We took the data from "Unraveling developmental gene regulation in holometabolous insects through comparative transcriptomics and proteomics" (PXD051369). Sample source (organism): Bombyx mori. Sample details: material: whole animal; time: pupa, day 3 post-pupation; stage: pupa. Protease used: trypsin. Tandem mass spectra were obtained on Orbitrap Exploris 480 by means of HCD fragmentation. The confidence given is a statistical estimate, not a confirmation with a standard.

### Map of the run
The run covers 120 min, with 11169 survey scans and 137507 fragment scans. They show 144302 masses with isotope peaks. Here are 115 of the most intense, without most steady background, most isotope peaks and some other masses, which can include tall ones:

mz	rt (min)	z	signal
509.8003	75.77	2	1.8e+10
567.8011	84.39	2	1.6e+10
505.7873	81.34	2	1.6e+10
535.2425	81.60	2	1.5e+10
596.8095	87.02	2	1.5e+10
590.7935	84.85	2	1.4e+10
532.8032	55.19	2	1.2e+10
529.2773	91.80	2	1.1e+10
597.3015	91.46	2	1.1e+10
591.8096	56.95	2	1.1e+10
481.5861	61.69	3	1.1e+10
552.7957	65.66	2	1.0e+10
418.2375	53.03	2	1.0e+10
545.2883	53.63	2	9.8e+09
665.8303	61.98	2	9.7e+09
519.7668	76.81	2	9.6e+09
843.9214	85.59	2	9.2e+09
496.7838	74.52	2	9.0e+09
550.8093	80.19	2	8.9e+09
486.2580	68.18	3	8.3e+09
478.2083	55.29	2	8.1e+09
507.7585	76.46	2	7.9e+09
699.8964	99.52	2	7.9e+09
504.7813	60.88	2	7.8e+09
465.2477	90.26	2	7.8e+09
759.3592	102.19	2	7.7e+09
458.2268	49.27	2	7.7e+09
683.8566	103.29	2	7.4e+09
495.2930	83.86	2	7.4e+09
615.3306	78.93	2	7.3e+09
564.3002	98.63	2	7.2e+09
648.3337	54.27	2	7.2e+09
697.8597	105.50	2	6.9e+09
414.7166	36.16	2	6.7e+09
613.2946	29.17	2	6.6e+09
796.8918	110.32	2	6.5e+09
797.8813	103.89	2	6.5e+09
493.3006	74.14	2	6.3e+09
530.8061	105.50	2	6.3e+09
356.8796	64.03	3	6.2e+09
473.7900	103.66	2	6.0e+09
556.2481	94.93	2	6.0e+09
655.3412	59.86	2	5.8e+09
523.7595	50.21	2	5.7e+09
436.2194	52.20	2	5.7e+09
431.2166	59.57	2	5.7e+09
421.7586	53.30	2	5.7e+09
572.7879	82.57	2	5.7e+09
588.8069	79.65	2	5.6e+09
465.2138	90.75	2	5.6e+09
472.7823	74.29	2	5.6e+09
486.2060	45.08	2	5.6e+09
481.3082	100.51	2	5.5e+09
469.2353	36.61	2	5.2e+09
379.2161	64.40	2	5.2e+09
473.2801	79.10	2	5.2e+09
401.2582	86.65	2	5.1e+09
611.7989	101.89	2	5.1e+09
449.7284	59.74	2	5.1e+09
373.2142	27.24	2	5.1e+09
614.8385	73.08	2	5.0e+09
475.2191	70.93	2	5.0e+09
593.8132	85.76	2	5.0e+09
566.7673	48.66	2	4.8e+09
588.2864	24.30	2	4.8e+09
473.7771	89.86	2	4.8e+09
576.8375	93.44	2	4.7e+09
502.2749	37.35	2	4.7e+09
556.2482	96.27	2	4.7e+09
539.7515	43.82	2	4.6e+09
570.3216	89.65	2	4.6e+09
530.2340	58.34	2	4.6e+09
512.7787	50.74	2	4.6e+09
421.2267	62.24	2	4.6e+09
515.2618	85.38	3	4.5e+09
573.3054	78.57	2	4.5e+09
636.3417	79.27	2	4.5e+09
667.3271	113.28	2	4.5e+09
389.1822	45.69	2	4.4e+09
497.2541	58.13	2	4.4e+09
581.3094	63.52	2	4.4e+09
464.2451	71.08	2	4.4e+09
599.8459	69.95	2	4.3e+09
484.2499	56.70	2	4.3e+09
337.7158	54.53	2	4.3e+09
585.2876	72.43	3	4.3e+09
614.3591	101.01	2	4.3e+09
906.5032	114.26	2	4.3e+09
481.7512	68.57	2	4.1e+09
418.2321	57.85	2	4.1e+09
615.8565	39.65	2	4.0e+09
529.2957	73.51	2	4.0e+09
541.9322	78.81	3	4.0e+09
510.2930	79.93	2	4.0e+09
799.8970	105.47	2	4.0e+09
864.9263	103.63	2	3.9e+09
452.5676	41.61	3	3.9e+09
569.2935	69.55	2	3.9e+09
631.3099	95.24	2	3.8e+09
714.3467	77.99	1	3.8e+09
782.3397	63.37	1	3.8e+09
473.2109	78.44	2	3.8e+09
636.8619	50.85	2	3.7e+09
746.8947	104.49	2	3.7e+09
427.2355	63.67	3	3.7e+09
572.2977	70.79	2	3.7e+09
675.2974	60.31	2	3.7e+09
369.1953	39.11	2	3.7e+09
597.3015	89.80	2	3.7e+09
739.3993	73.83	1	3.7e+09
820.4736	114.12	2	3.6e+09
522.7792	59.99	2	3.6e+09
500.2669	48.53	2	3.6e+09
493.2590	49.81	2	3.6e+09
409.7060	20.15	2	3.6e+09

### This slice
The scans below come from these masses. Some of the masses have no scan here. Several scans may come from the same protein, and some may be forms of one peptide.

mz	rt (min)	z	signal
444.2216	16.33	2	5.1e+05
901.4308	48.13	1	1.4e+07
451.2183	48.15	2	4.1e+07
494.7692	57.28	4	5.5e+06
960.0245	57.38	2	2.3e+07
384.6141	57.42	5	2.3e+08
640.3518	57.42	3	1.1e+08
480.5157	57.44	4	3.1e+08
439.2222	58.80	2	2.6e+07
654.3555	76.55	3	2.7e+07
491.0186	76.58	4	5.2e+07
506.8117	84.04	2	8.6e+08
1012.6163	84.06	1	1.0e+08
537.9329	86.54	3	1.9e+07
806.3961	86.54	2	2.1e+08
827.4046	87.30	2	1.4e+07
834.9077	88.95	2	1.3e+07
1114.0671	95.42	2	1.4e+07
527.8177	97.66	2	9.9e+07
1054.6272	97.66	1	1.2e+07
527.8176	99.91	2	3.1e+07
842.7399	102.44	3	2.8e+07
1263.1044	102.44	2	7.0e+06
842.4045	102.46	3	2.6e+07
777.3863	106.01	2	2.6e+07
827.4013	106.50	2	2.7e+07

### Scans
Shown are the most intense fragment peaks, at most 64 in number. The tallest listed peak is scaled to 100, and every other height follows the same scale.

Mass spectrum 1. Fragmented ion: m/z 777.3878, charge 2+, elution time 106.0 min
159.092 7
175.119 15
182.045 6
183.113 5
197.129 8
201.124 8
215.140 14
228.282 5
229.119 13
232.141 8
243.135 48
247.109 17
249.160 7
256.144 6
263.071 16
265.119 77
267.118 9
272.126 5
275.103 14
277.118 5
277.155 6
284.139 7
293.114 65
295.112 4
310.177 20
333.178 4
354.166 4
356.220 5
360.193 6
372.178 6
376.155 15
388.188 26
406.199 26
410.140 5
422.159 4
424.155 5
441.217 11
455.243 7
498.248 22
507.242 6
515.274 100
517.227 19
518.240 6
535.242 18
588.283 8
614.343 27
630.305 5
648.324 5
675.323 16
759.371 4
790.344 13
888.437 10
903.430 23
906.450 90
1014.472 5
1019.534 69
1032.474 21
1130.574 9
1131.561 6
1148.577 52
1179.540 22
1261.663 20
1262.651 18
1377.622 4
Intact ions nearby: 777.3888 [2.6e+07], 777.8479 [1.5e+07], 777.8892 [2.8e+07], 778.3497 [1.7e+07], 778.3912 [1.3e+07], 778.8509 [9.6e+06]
Sequence: EYLEIEYVPWGR (0.99)
Source protein: GILT-like protein 1 (A0A8R2AFX7)
Peak labels:
159.09: imm(W)
175.12: y1
197.13: internal-VP
215.14: internal-LE-CO
232.14: y2
243.14: internal-LE
249.16: internal-YL-CO
256.14: internal-PW-CO
265.12: a2
275.10: b2-H2O
277.16: internal-YL
284.14: internal-PW
293.11: b2
354.17: internal-EIE-H2O
356.22: internal-LEI
360.19: internal-YVP
372.18: internal-EIE
388.19: b3-H2O
406.20: b3
498.25: y4-NH3
515.27: y4
517.23: b4-H2O
535.24: b4
614.34: y5
648.32: b5
888.44: y7-H2O
906.45: y7
1019.53: y8
1130.57: y9-H2O
1131.56: y9-NH3
1148.58: y9
1261.66: y10
Likely co-fragmented peptide: LDM[Oxidation]FELDSFMYK/2 at m/z 777.85, with b2 229.12, y2 310.18, b3 376.16, y3 441.22, y4 588.28, y5 675.32, y6 790.34, y7 903.43, y8 1032.47, y9 1179.54

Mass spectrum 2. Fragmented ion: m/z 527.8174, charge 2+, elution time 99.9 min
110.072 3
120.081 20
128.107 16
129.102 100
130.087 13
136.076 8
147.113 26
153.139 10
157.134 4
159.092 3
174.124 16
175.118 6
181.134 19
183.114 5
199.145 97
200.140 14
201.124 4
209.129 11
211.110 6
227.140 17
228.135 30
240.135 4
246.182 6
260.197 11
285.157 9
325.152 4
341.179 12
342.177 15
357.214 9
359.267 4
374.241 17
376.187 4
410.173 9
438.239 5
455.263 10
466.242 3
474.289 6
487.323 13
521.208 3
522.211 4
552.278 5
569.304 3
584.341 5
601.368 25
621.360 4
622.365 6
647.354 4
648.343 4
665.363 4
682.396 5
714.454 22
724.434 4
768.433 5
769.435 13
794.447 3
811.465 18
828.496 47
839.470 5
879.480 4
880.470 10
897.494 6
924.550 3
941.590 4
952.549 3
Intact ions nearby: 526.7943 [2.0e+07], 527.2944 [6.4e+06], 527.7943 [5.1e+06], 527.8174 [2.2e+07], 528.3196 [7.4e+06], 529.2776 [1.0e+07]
Sequence: [Acetyl]-ALNLNLNLK (0.85)
Source protein: Glutathione S-transferase delta (GST delta, Q60GK5)
Peak labels:
129.10: y1-H2O
130.09: y1-NH3
147.11: y1
199.15: a2
200.14: internal-LN-CO
209.13: b2-H2O
227.14: b2
228.14: internal-LN
260.20: y2
341.18: b3
342.18: internal-NLN
357.21: y3-NH3
374.24: y3
455.26: internal-LNLN
487.32: y4
584.34: y5-NH3
601.37: y5
714.45: y6
811.47: y7-NH3
828.50: y7
924.55: y8-NH3
941.59: y8

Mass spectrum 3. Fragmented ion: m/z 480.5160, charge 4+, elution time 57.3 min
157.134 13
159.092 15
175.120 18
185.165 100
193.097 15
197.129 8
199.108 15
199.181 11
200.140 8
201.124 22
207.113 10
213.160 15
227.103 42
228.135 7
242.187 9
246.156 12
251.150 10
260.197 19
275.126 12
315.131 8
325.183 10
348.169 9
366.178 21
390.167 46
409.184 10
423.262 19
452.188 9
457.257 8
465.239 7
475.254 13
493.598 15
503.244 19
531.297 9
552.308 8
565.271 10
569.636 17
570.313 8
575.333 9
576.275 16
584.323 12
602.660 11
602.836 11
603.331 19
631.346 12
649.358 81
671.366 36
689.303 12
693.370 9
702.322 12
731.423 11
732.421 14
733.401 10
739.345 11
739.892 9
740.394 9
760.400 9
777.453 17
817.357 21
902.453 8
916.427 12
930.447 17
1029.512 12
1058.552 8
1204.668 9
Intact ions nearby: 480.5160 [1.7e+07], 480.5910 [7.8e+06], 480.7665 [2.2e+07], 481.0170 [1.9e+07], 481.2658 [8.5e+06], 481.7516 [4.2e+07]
Sequence: LVDLHHGEQLKPEYLK (0.99)
Source protein: Glutathione S-transferase delta (GST delta, Q60GK5)
Peak labels:
185.17: a2
199.11: internal-PE-CO
213.16: b2
227.10: internal-PE
242.19: y2-H2O
251.15: internal-LH
260.20: y2
275.13: internal-HH
315.13: internal-GEQ
325.18: y5^2
366.18: internal-DLH
390.17: internal-PEY
423.26: y3
452.19: internal-HGEQ
493.60: y12^3
531.30: y13^3
552.31: y4
569.64: y14^3
602.66: y15^3
602.84: y10^2
631.35: y5-H2O
649.36: y5
671.37: y11^2
739.89: y12^2
740.39: b13-NH3^2
777.45: y6
1029.51: b9
1204.67: y10

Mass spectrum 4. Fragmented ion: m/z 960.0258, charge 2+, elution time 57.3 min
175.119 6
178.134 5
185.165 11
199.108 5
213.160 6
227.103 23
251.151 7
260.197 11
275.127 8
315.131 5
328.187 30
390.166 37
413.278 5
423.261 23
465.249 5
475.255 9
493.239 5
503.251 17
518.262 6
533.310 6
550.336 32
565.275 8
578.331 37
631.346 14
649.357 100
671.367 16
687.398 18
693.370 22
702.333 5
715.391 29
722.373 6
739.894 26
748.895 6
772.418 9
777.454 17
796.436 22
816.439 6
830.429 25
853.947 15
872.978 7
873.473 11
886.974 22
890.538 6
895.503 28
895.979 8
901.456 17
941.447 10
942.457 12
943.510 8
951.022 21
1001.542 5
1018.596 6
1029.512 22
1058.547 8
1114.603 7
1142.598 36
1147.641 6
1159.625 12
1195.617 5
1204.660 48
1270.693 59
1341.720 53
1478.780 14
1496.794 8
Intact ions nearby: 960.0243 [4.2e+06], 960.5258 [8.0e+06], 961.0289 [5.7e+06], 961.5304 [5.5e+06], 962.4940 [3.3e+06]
The same neutral mass as scan 3, in a different charge state and at about the same time. Shared peaks include that scan's b9, y2, y3, y5, y6, y10, y11^2 and y12^2.
Sequence: LVDLHHGEQLKPEYLK (0.99)
Source protein: Glutathione S-transferase delta (GST delta, Q60GK5)
Peak labels:
185.17: a2
199.11: internal-PE-CO
213.16: b2
227.10: internal-PE
251.15: internal-LH
260.20: y2
275.13: internal-HH
315.13: internal-GEQ
328.19: b3
390.17: internal-PEY
423.26: y3
465.25: internal-VDLH
503.25: internal-PEYL
518.26: internal-KPEY
550.34: a5
578.33: b5
631.35: y5-H2O
649.36: y5
671.37: y11^2
687.40: a6
715.39: b6
739.89: y12^2
748.90: b13^2
772.42: b7
777.45: y6
796.44: y13^2
830.43: b14^2
853.95: y14^2
886.97: b15^2
890.54: y7
901.46: b8
951.02: precursor-H2O^2
1018.60: y8
1029.51: b9
1114.60: a10
1142.60: b10
1147.64: y9
1204.66: y10
1270.69: b11
1341.72: y11
1478.78: y12
1496.79: b13

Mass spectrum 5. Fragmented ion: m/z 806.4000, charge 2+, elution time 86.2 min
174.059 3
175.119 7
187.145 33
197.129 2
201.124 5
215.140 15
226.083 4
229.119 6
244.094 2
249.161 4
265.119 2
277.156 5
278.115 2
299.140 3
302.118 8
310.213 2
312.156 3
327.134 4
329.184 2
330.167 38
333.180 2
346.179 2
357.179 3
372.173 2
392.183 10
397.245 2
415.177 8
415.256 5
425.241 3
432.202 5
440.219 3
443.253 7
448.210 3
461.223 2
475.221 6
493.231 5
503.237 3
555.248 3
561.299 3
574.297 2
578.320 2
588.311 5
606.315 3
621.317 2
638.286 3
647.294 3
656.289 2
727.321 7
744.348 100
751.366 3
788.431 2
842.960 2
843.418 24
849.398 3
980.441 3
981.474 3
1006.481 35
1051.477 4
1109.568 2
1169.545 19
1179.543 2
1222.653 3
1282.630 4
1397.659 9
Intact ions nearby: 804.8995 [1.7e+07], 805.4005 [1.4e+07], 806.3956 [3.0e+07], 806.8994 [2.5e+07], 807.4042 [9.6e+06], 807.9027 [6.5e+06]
Sequence: TIDLYYVPGSAPC[Carbamidomethyl]R (0.99)
Source protein: Glutathione S-transferase delta (GST delta, Q60GK5)
Peak labels:
175.12: y1
187.15: a2
197.13: b2-H2O
201.12: internal-ID-CO
215.14: b2
229.12: internal-ID
249.16: internal-LY-CO
277.16: internal-LY
299.14: internal-YY-CO
312.16: b3-H2O
327.13: internal-YY
330.17: b3
392.18: internal-DLY
415.18: y3-NH3
415.26: a4
425.24: b4-H2O
432.20: y3
440.22: internal-LYY
443.25: b4
503.24: y4
555.25: internal-DLYY
578.32: a5
588.31: b5-H2O
606.32: b5
647.29: y6
727.32: y7-NH3
744.35: y7
751.37: b6-H2O
843.42: y8
1006.48: y9
1169.55: y10
1282.63: y11
1397.66: y12

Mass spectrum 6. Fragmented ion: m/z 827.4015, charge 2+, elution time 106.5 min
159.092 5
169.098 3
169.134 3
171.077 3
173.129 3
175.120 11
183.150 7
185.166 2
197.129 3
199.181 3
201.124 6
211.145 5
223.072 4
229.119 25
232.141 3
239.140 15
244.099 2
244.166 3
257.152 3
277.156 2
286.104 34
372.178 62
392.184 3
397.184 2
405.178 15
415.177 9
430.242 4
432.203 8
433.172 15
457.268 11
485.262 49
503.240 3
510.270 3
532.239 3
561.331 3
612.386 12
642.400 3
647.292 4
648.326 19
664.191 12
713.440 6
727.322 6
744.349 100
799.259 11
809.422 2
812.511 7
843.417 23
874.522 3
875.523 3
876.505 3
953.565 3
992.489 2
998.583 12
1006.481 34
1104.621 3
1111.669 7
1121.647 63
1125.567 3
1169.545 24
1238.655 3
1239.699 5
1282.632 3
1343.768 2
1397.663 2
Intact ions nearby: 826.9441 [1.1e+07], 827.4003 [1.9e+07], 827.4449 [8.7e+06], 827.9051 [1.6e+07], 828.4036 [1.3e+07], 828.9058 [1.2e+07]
Compared with scan 5, this peptide measures about 42.00 Da heavier. The peaks in common include scan 5's y4, y6, y7, y8, y9, y10, y11 and y12. Shifted by that mass: that scan's b3 to 372.18, b4 to 485.26, b5 to 648.33.
Sequence: [Acetyl]-TIDLYYVPGSAPC[Carbamidomethyl]R (0.99)
Source protein: Glutathione S-transferase delta (GST delta, Q60GK5)
Peak labels:
169.10: internal-AP
169.13: internal-VP-CO
175.12: y1
197.13: internal-VP
201.12: internal-ID-CO
229.12: internal-ID
239.14: b2-H2O
257.15: b2
277.16: internal-LY
372.18: b3
392.18: internal-DLY
415.18: y3-NH3
432.20: y3
457.27: a4
485.26: b4
503.24: y4
647.29: y6
648.33: b5
727.32: y7-NH3
744.35: y7
843.42: y8
1006.48: y9
1169.55: y10
1282.63: y11
1397.66: y12

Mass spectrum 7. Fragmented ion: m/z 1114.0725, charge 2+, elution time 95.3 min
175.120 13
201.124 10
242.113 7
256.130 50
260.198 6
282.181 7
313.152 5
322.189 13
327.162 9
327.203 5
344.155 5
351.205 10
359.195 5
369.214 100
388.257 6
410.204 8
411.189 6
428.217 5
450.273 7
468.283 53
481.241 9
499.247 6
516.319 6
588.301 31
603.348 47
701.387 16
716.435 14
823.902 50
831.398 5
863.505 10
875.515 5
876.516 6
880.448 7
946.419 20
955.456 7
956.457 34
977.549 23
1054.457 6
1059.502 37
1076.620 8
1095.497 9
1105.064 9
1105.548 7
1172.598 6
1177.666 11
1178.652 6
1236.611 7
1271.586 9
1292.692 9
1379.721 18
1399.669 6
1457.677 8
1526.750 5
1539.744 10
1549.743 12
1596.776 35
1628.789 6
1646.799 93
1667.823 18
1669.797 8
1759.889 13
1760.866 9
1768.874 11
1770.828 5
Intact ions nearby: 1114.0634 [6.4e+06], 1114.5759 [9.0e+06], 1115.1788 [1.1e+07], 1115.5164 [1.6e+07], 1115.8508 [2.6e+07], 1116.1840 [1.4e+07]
Sequence: ISVGTTAGC[Carbamidomethyl]SDTVNFISQQLK at M+1 (0.90)
Source protein: GILT-like protein 1 (A0A8R2AFX7)
Peak labels:
201.12: b2
260.20: y2
282.18: b3-H2O
359.20: internal-VGTT
388.26: y3
516.32: y4
603.35: y5
716.44: y6
863.51: y7
955.46: y18-NH3^2
977.55: y8
1076.62: y9
1105.06: precursor-NH3^2
1177.67: y10
1292.69: y11
1379.72: y12
1539.74: y13
1596.78: y14
1667.82: y15
1768.87: y16

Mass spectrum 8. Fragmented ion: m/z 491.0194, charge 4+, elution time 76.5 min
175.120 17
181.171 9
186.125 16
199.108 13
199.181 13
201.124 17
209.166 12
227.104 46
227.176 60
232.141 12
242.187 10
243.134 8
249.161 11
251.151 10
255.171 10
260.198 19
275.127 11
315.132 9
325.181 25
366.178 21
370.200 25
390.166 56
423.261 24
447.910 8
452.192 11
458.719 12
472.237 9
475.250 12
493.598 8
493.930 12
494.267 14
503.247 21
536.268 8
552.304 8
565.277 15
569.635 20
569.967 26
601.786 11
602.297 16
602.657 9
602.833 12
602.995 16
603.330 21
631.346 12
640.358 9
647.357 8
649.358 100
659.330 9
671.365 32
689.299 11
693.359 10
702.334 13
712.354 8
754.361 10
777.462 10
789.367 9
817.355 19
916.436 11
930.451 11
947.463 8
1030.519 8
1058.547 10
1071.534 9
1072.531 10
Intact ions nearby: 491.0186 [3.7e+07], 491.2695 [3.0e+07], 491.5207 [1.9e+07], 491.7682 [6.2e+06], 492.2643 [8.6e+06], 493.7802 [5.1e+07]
Relative to scan 4, this peptide measures about 42.01 Da heavier. Recurring here: scan 4's y2, y3, y5, y6 and y11^2. Shifted by that mass: that scan's b2 to 255.17, b3 to 370.20, b9 to 1071.53.
Sequence: [Acetyl]-LVDLHHGEQLKPEYLK (0.80)
Source protein: Glutathione S-transferase delta (GST delta, Q60GK5), if the peptide is right
Peak labels:
227.18: a2
242.19: y2-H2O
255.17: b2
260.20: y2
315.13: internal-GEQ
325.18: y5^2
366.18: internal-DLH
370.20: b3
390.17: internal-PEY
423.26: y3
447.91: y11^3
452.19: internal-HGEQ
472.24: b8^2
493.60: y12^3
493.93: y12^3+i
494.27: y12^3+2i
536.27: b9^2
552.30: y4
569.64: y14^3
569.97: y14^3+i
602.66: y15^3
602.83: y10^2
603.00: y15^3+i
603.33: y15^3+2i
631.35: y5-H2O
649.36: y5
671.37: y11^2
777.46: y6
1071.53: b9
1072.53: b9+i

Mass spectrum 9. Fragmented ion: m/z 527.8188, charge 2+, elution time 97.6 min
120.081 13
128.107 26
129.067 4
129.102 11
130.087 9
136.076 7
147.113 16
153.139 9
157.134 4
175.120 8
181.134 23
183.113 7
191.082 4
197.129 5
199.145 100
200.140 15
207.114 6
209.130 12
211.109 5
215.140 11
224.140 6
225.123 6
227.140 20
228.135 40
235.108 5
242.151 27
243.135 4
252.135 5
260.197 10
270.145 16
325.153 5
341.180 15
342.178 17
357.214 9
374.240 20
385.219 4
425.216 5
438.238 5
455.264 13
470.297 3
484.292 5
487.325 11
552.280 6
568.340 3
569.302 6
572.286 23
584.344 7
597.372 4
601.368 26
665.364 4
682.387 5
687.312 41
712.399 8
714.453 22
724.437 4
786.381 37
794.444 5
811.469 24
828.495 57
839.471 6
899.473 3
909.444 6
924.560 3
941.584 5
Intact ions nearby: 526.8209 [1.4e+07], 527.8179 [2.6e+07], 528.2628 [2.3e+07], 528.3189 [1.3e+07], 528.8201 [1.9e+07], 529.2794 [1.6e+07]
Same precursor as scan 2, but 2 min earlier. Recurring here: that scan's y1, y2, y3, y4, y5, y6, y7 and y8.
Sequence: [Acetyl]-ALNLNLNLK (0.85)
Source protein: Glutathione S-transferase delta (GST delta, Q60GK5)
Peak labels:
129.10: y1-H2O
130.09: y1-NH3
147.11: y1
199.15: a2
200.14: internal-LN-CO
209.13: b2-H2O
227.14: b2
228.14: internal-LN
260.20: y2
341.18: b3
342.18: internal-NLN
357.21: y3-NH3
374.24: y3
455.26: internal-LNLN
470.30: y4-NH3
487.33: y4
584.34: y5-NH3
601.37: y5
714.45: y6
811.47: y7-NH3
828.50: y7
924.56: y8-NH3
941.58: y8

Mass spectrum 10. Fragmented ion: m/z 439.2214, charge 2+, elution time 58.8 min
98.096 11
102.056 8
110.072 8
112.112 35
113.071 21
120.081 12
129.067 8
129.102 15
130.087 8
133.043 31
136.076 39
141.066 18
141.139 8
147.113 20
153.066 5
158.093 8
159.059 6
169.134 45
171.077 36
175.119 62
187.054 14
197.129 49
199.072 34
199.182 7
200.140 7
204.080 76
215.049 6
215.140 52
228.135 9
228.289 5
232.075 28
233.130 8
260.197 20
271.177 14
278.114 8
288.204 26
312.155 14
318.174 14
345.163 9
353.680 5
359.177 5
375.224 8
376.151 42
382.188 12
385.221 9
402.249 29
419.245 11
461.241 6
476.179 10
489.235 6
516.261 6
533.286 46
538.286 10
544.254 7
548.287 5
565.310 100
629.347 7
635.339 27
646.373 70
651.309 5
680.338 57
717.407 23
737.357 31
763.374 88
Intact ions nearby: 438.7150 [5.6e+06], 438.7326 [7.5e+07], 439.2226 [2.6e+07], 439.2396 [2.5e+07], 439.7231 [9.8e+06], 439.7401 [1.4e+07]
Sequence: C[Carbamidomethyl]ALNMLR (0.99)
Source protein: GILT-like protein 1 (A0A8R2AFX7)
Peak labels:
133.04: a1
158.09: y1-NH3
175.12: y1
204.08: a2
232.08: b2
271.18: y2-NH3
288.20: y2
345.16: b3
359.18: internal-LNM
419.25: y3
516.26: y4-NH3
533.29: y4
629.35: y5-NH3
646.37: y5
717.41: y6

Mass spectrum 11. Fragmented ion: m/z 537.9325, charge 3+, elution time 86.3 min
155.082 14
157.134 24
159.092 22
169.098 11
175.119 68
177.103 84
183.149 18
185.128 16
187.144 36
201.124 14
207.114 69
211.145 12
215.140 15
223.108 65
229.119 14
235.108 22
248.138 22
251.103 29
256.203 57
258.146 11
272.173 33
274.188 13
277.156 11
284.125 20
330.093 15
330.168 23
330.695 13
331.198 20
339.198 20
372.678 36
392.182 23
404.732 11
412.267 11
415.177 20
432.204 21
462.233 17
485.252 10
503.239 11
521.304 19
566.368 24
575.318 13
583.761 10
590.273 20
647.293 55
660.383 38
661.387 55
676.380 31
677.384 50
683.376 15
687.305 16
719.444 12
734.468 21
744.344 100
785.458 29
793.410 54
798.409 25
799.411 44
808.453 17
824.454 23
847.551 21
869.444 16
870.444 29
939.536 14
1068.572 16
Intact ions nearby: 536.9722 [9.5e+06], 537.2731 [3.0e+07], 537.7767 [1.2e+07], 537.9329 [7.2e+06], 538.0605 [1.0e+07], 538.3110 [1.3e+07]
Same neutral mass as scan 5, at another charge and at about the same time. Recurring here: scan 5's b2, b3, y1, y3, y4, y6 and y7.
Sequence: TIDLYYVPGSAPC[Carbamidomethyl]R (0.99)
Source protein: Glutathione S-transferase delta (GST delta, Q60GK5)
Peak labels:
175.12: y1
187.14: a2
215.14: b2
330.17: b3
372.68: y7^2
392.18: internal-DLY
415.18: y3-NH3
432.20: y3
503.24: y4
590.27: y5
647.29: y6
744.34: y7

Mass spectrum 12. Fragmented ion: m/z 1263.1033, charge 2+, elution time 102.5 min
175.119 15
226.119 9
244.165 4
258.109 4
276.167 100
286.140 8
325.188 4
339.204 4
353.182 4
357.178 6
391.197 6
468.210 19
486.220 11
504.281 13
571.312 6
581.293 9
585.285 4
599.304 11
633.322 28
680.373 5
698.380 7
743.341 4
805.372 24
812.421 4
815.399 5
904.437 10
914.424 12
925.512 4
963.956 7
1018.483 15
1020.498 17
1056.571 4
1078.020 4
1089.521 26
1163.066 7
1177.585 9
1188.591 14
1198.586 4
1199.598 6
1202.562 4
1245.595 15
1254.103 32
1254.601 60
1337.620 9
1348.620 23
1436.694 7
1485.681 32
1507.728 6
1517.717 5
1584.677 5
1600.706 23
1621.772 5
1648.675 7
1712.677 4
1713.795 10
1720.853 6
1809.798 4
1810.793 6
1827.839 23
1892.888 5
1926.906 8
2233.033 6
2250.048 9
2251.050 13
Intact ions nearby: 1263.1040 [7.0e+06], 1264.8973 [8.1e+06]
Sequence: EAGLDLVNLDHC[Carbamidomethyl]VANVGDELDTR (0.99)
Source protein: GILT-like protein 1 (A0A8R2AFX7)
Peak labels:
175.12: y1
258.11: b3
276.17: y2
286.14: internal-GLD
353.18: b4-H2O
357.18: internal-AGLD
391.20: y3
468.21: b5-H2O
486.22: b5
504.28: y4
571.31: a6
581.29: b6-H2O
599.30: b6
633.32: y5
698.38: b7
743.34: y13^2
805.37: y7
812.42: b8
904.44: y8
914.42: y16^2
925.51: b9
963.96: y17^2
1018.48: y9
1020.50: y18^2
1078.02: y19^2
1089.52: y10
1163.07: y21^2
1177.59: b11
1188.59: y11
1198.59: y22^2
1254.10: precursor-H2O^2
1254.60: precursor-NH3^2
1337.62: b12
1348.62: y12
1436.69: b13
1485.68: y13
1507.73: b14
1600.71: y14
1621.77: b15
1713.80: y15
1720.85: b16
1810.79: y16-NH3
1827.84: y16
1892.89: b18
1926.91: y17
2233.03: b21-NH3
2250.05: b21
2251.05: b21+i

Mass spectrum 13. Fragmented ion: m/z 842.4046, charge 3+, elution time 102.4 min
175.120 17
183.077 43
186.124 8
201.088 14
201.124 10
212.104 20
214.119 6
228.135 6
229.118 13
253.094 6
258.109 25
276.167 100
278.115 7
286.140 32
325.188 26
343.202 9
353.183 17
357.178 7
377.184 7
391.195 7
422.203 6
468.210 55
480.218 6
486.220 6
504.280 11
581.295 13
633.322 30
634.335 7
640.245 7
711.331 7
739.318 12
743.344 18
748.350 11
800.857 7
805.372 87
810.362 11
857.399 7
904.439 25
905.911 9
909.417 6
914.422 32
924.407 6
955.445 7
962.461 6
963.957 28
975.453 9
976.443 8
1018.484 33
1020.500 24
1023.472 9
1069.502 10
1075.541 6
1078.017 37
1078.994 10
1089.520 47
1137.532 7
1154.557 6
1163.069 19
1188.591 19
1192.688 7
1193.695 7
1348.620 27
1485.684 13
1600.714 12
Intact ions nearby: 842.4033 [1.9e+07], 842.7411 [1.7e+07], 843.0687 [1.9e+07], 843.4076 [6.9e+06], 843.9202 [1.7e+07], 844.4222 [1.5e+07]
The same neutral mass as scan 12, at another charge and at about the same time. The peaks in common include that scan's y13, y13^2, y14, y16^2, y17^2, y18^2, y19^2 and y21^2.
Sequence: EAGLDLVNLDHC[Carbamidomethyl]VANVGDELDTR (0.99)
Source protein: GILT-like protein 1 (A0A8R2AFX7)
Peak labels:
175.12: y1
183.08: b2-H2O
186.12: internal-VN-CO
201.09: b2
201.12: internal-LD-CO
214.12: internal-VN
228.14: internal-NL
229.12: internal-LD
253.09: internal-DH
258.11: b3
276.17: y2
286.14: internal-GLD
353.18: b4-H2O
357.18: internal-AGLD
391.20: y3
468.21: b5-H2O
486.22: b5
504.28: y4
581.30: b6-H2O
633.32: y5
743.34: y13^2
748.35: y6
800.86: y14^2
805.37: y7
857.40: y15^2
904.44: y8
905.91: y16-NH3^2
914.42: y16^2
955.45: y17-NH3^2
963.96: y17^2
1018.48: y9
1020.50: y18^2
1069.50: y19-NH3^2
1078.02: y19^2
1089.52: y10
1154.56: y21-NH3^2
1163.07: y21^2
1188.59: y11
1348.62: y12
1485.68: y13
1600.71: y14

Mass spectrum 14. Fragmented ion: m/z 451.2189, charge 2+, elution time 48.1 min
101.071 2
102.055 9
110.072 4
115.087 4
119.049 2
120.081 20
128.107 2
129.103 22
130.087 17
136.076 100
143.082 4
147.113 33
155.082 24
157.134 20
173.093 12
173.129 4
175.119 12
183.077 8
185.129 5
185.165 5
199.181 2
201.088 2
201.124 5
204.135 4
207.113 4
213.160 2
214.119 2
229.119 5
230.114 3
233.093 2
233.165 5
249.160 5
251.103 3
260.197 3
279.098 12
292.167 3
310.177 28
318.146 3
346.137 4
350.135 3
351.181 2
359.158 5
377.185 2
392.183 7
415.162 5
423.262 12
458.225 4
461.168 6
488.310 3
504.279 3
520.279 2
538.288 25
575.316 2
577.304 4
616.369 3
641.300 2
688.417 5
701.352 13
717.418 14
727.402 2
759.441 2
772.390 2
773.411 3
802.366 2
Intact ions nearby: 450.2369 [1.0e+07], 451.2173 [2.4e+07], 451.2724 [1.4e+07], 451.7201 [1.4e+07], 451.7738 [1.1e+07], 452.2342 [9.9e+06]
Sequence: EAYDLYK (0.98)
Source protein: GILT-like protein 1 (A0A8R2AFX7)
Peak labels:
102.06: a1
129.10: y1-H2O
130.09: y1-NH3
136.08: imm(Y)
147.11: y1
173.09: a2
183.08: b2-H2O
201.09: b2
201.12: internal-DL-CO
229.12: internal-DL
251.10: internal-YD-CO
279.10: internal-YD
292.17: y2-H2O
310.18: y2
346.14: b3-H2O
350.14: internal-AYD
351.18: y5^2
392.18: internal-YDL
423.26: y3
461.17: b4-H2O
520.28: y4-H2O
538.29: y4
701.35: y5
772.39: y6

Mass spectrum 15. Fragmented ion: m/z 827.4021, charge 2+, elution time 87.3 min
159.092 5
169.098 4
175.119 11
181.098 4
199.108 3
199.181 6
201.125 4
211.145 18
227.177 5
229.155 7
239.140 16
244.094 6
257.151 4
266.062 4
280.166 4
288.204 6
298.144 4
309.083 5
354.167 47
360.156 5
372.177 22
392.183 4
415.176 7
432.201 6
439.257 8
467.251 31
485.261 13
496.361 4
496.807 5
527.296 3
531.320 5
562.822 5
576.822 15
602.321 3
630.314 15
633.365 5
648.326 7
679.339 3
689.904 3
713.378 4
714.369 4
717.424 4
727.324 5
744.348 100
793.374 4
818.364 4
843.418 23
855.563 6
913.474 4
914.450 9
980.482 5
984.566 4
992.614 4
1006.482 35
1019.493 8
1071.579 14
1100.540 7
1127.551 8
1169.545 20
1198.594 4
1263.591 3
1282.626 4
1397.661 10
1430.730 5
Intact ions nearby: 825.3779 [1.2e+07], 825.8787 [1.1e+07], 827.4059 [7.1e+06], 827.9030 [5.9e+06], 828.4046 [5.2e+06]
Same precursor as scan 6, but 19 min earlier. Shared peaks include scan 6's y1, y3, y7, y8, y9, y10, y11 and y12.
Sequence: [Acetyl]-TIDLYYVPGSAPC[Carbamidomethyl]R (0.99)
Source protein: Glutathione S-transferase delta (GST delta, Q60GK5)
Peak labels:
169.10: internal-AP
175.12: y1
229.16: a2
239.14: b2-H2O
257.15: b2
354.17: b3-H2O
372.18: b3
392.18: internal-DLY
415.18: y3-NH3
432.20: y3
467.25: b4-H2O
485.26: b4
630.31: b5-H2O
648.33: b5
727.32: y7-NH3
744.35: y7
793.37: b6-H2O
843.42: y8
1006.48: y9
1169.55: y10
1282.63: y11
1397.66: y12

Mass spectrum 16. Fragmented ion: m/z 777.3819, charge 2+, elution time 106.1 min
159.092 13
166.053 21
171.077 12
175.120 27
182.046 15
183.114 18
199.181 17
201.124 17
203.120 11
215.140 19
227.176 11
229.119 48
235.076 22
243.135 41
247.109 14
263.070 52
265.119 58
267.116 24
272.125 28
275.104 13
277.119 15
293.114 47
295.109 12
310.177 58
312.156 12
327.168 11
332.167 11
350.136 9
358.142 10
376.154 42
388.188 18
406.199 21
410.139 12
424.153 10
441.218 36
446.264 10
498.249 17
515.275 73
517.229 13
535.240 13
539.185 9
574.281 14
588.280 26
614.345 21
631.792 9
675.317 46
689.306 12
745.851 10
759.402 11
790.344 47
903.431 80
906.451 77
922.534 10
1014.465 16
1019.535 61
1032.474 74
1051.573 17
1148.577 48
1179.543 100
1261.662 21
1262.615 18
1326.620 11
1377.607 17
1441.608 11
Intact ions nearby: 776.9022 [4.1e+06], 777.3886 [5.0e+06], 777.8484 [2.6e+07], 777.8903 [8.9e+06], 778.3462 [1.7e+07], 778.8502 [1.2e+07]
The same precursor as scan 1 and at about the same time. Recurring here: scan 1's b4, y1, y4, y5, y7, y8, y9 and y10.
Sequence: EYLEIEYVPWGR (0.90)
Source protein: GILT-like protein 1 (A0A8R2AFX7)
Peak labels:
159.09: imm(W)
175.12: y1
265.12: a2
275.10: b2-H2O
293.11: b2
388.19: b3-H2O
406.20: b3
498.25: y4-NH3
515.28: y4
517.23: b4-H2O
535.24: b4
614.35: y5
906.45: y7
1019.54: y8
1148.58: y9
1261.66: y10
Likely co-fragmented peptide: LDM[Oxidation]FELDSFMYK/2 at m/z 777.85, with b2 229.12, y2 310.18, b3 376.15, y3 441.22, y5 675.32, y6 790.34, y7 903.43, y8 1032.47, y9 1179.54, y11 1441.61

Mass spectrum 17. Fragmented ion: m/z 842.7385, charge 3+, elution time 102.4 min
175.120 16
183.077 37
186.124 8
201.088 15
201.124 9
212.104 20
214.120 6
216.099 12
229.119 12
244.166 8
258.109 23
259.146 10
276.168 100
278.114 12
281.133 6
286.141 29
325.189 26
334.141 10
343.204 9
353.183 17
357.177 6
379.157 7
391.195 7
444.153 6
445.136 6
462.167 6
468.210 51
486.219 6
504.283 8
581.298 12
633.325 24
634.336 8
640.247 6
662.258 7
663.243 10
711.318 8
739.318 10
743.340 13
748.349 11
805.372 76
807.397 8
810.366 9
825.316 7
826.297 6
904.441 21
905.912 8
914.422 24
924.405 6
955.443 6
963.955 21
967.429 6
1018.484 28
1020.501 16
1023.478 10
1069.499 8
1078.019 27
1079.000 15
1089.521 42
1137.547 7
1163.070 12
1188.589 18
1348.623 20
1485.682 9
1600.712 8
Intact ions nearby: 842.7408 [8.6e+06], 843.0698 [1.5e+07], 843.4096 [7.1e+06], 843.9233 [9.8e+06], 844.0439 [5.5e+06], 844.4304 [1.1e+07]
Sequence: EAGLDLVNLDHC[Carbamidomethyl]VANVGDELDTR at M+1 (0.99)
Source protein: GILT-like protein 1 (A0A8R2AFX7)
Peak labels:
175.12: y1
183.08: b2-H2O
186.12: internal-VN-CO
201.09: b2
201.12: internal-LD-CO
214.12: internal-VN
229.12: internal-LD
258.11: b3
276.17: y2
286.14: internal-GLD
353.18: b4-H2O
357.18: internal-AGLD
391.20: y3
468.21: b5-H2O
486.22: b5
504.28: y4
581.30: b6-H2O
633.33: y5
743.34: y13^2
748.35: y6
805.37: y7
904.44: y8
905.91: y16-NH3^2
914.42: y16^2
955.44: y17-NH3^2
963.96: y17^2
1018.48: y9
1020.50: y18^2
1069.50: y19-NH3^2
1078.02: y19^2
1089.52: y10
1163.07: y21^2
1188.59: y11
1348.62: y12
1485.68: y13
1600.71: y14

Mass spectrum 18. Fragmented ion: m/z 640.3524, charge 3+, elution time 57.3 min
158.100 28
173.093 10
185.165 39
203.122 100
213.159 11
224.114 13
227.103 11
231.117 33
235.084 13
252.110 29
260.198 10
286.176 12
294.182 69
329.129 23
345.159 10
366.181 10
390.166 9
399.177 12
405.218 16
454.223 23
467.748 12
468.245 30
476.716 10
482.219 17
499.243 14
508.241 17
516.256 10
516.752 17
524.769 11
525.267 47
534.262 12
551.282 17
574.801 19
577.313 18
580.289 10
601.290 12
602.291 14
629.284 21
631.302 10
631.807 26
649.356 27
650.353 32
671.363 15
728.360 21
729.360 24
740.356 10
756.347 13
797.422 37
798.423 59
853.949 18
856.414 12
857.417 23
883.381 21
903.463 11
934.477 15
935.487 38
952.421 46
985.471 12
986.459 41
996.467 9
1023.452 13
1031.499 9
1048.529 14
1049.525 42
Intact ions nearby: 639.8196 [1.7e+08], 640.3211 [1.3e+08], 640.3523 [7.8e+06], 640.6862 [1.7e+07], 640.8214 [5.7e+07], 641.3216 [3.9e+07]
Same neutral mass as scan 3, in a different charge state and at about the same time. Shared peaks include scan 3's b2, y2, y5 and y11^2.
Sequence: LVDLHHGEQLKPEYLK (0.90)
Source protein: Glutathione S-transferase delta (GST delta, Q60GK5)
Peak labels:
185.17: a2
213.16: b2
260.20: y2
649.36: y5
671.36: y11^2
853.95: y14^2

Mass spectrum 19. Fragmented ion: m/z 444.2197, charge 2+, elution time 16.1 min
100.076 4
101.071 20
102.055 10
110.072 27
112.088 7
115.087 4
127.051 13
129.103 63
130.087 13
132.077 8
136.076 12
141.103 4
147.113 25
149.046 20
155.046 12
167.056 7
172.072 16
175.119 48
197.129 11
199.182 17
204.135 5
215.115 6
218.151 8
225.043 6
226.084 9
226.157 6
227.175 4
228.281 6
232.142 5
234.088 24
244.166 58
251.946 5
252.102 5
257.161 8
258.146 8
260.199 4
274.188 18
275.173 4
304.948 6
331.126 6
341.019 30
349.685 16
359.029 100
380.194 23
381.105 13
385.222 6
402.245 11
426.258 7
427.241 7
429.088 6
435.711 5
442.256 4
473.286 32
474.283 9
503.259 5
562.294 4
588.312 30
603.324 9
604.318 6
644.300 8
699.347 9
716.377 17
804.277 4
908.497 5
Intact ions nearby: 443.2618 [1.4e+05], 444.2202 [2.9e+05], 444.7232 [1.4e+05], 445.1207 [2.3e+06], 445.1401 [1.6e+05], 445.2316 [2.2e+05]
Sequence: GNQDAQVR (0.99)
Source protein: GILT-like protein 1 (A0A8R2AFX7)
Peak labels:
101.07: imm(Q)
112.09: imm(R-NH3)
155.05: b2-NH3
172.07: b2
175.12: y1
257.16: y2-NH3
274.19: y2
349.69: y6-H2O^2
385.22: y3-NH3
402.25: y3
435.71: precursor-NH3^2
473.29: y4
588.31: y5
699.35: y6-NH3
716.38: y6

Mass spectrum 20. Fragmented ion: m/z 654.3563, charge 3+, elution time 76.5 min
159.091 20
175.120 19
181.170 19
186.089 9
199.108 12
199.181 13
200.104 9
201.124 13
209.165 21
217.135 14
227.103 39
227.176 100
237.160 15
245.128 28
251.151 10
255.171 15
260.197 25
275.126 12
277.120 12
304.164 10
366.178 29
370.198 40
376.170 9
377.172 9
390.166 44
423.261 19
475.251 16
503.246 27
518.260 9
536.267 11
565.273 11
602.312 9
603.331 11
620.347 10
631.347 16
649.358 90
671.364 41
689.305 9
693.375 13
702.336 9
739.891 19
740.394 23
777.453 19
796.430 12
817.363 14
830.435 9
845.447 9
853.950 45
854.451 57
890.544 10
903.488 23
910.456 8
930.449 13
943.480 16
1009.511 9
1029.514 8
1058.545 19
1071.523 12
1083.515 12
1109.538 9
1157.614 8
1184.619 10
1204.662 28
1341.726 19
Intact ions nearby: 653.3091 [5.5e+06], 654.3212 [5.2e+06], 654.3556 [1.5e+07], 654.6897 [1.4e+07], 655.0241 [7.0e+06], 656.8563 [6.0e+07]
Relative to scan 4, this peptide measures about 42.01 Da heavier. Shared peaks include that scan's y6, y7, y10, y11, y11^2, y12^2, y13^2 and y14^2. Shifted by that mass: that scan's b2 to 255.17, b3 to 370.20, b5 to 620.35, b8 to 943.48, b9 to 1071.52.
Sequence: [Acetyl]-LVDLHHGEQLKPEYLK (0.85)
Source protein: Glutathione S-transferase delta (GST delta, Q60GK5)
Peak labels:
199.11: internal-PE-CO
227.10: internal-PE
227.18: a2
237.16: b2-H2O
251.15: internal-LH
255.17: b2
260.20: y2
275.13: internal-HH
366.18: internal-DLH
370.20: b3
390.17: internal-PEY
423.26: y3
518.26: internal-KPEY
536.27: b9^2
620.35: b5
631.35: y5-H2O
649.36: y5
671.36: y11^2
739.89: y12^2
740.39: y12^2+i
777.45: y6
796.43: y13^2
845.45: y14-NH3^2
853.95: y14^2
854.45: y14^2+i
890.54: y7
903.49: y15^2
943.48: b8
1071.52: b9
1184.62: b10
1204.66: y10
1341.73: y11

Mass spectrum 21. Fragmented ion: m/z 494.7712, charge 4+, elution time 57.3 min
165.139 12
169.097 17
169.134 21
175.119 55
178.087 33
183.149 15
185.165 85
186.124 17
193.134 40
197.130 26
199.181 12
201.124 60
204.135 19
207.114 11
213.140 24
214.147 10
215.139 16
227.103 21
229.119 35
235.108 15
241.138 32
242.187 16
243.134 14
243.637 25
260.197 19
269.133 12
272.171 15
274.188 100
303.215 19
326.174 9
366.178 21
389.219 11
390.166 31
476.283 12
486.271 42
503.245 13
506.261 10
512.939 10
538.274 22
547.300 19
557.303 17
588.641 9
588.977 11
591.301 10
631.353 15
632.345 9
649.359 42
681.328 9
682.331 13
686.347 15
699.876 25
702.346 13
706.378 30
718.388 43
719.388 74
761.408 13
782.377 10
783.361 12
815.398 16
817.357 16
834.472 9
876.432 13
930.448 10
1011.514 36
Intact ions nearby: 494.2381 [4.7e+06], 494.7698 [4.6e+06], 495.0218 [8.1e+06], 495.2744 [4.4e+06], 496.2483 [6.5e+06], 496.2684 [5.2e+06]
Sequence: LVDLHHGEQLK[Carbamidomethyl]PEYLK (0.35)
Source protein: Glutathione S-transferase delta (GST delta, Q60GK5), if the peptide is right
Peak labels:
185.17: a2
242.19: y2-H2O
260.20: y2
506.26: b9-H2O^2
588.64: y14^3
588.98: y14^3+i
631.35: y10^2
649.36: y5
699.88: y11^2
834.47: y6
1011.51: b9-H2O

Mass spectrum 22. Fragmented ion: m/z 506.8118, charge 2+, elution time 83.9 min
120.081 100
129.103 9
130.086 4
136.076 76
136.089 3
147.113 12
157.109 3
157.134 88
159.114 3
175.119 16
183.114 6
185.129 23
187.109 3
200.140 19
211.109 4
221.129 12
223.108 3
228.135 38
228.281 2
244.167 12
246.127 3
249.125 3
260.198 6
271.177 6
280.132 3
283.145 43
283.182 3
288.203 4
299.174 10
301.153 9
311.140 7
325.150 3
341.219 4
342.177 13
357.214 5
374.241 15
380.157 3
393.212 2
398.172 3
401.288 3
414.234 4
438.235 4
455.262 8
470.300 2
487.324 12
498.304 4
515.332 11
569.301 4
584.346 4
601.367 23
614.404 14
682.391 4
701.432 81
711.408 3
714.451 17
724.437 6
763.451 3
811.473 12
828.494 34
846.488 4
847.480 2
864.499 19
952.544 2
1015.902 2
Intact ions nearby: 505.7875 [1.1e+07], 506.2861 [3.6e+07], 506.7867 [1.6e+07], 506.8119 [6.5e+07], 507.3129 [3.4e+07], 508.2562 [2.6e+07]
Against scan 2, this peptide measures about 42.01 Da lighter. Recurring here: scan 2's y1, y2, y3, y4, y5, y6 and y7. Shifted by that mass: that scan's b2 to 185.13, b3 to 299.17.
Sequence: ALNLNLNLK (0.99)
Source protein: Glutathione S-transferase delta (GST delta, Q60GK5)
Peak labels:
129.10: y1-H2O
130.09: y1-NH3
147.11: y1
157.13: a2
185.13: b2
244.17: y4^2
260.20: y2
271.18: a3
299.17: b3
341.22: internal-LNL
342.18: internal-NLN
357.21: y3-NH3
374.24: y3
455.26: internal-LNLN
470.30: y4-NH3
487.32: y4
584.35: y5-NH3
601.37: y5
714.45: y6
811.47: y7-NH3
828.49: y7

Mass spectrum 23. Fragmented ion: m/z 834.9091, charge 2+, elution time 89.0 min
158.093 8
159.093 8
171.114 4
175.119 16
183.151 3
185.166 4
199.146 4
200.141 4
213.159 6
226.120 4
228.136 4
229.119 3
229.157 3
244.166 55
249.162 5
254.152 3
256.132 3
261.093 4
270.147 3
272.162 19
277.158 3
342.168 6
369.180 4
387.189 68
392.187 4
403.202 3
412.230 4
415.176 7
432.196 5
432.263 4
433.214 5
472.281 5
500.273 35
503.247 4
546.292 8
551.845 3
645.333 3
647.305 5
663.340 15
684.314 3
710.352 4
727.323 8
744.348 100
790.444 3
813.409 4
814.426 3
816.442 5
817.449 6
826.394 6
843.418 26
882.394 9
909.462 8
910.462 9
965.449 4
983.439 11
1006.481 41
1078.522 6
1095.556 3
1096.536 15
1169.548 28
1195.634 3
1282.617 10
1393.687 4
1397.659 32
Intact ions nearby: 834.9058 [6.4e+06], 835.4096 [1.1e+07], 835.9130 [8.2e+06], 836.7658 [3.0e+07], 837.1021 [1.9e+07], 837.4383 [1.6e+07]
Compared with scan 5, this peptide measures about 57.02 Da heavier. Shared peaks include that scan's y4, y6, y7, y8, y9, y10, y11 and y12. Moved by the same mass: scan 5's b2 to 272.16, b3 to 387.19, b4 to 500.27, b5 to 663.34.
Sequence: [Carbamidomethyl]-TIDLYYVPGSAPC[Carbamidomethyl]R (0.70)
Source protein: Glutathione S-transferase delta (GST delta, Q60GK5), if the peptide is right
Peak labels:
158.09: y1-NH3
175.12: y1
229.12: internal-ID
244.17: a2
254.15: b2-H2O
256.13: internal-SAP
272.16: b2
369.18: b3-H2O
387.19: b3
415.18: y3-NH3
472.28: a4
500.27: b4
503.25: y4
645.33: b5-H2O
647.31: y6
663.34: b5
727.32: y7-NH3
744.35: y7
826.39: b6
843.42: y8
1006.48: y9
1169.55: y10
1282.62: y11
1397.66: y12

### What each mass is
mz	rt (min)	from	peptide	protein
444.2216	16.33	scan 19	GNQDAQVR	GILT-like protein 1 (A0A8R2AFX7)
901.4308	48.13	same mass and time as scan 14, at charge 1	EAYDLYK	GILT-like protein 1 (A0A8R2AFX7)
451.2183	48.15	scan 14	EAYDLYK	GILT-like protein 1 (A0A8R2AFX7)
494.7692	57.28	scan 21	LVDLHHGEQLK[Carbamidomethyl]PEYLK (only a guess)	GST delta, if the peptide is right
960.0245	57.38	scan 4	LVDLHHGEQLKPEYLK	GST delta
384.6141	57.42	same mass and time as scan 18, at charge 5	LVDLHHGEQLKPEYLK	GST delta
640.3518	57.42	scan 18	LVDLHHGEQLKPEYLK	GST delta
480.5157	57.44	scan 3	LVDLHHGEQLKPEYLK	GST delta
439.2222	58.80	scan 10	C[Carbamidomethyl]ALNMLR	GILT-like protein 1 (A0A8R2AFX7)
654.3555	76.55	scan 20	[Acetyl]-LVDLHHGEQLKPEYLK	GST delta
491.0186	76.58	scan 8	[Acetyl]-LVDLHHGEQLKPEYLK (uncertain)	GST delta, if the peptide is right
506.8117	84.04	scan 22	ALNLNLNLK	GST delta
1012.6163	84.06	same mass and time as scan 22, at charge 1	ALNLNLNLK	GST delta
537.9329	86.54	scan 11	TIDLYYVPGSAPC[Carbamidomethyl]R	GST delta
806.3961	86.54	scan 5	TIDLYYVPGSAPC[Carbamidomethyl]R	GST delta
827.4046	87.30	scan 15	[Acetyl]-TIDLYYVPGSAPC[Carbamidomethyl]R	GST delta
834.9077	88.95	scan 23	[Carbamidomethyl]-TIDLYYVPGSAPC[Carbamidomethyl]R (uncertain)	GST delta, if the peptide is right
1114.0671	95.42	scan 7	ISVGTTAGC[Carbamidomethyl]SDTVNFISQQLK at M+1	GILT-like protein 1 (A0A8R2AFX7)
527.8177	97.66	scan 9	[Acetyl]-ALNLNLNLK	GST delta
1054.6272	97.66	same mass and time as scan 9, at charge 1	[Acetyl]-ALNLNLNLK	GST delta
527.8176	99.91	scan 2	[Acetyl]-ALNLNLNLK	GST delta
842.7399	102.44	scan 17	EAGLDLVNLDHC[Carbamidomethyl]VANVGDELDTR at M+1	GILT-like protein 1 (A0A8R2AFX7)
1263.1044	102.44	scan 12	EAGLDLVNLDHC[Carbamidomethyl]VANVGDELDTR	GILT-like protein 1 (A0A8R2AFX7)
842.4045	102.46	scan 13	EAGLDLVNLDHC[Carbamidomethyl]VANVGDELDTR	GILT-like protein 1 (A0A8R2AFX7)
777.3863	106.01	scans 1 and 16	EYLEIEYVPWGR	GILT-like protein 1 (A0A8R2AFX7)
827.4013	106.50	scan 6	[Acetyl]-TIDLYYVPGSAPC[Carbamidomethyl]R	GST delta

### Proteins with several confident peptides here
- Scans 1, 7, 10, 12, 13, 14, 16, 17 and 19: 6 peptides of GILT-like protein 1 (A0A8R2AFX7). These scans cover residues 48-87, 112-126 and 149-171 of its 228 residues.
- Scans 2, 3, 4, 5, 6, 9, 11, 15, 18, 20 and 22: 3 peptides of Glutathione S-transferase delta (GST delta, Q60GK5). These scans cover residues 2-15 and 23-47 of its 216 residues. Scans 8, 21 and 23 may belong here too.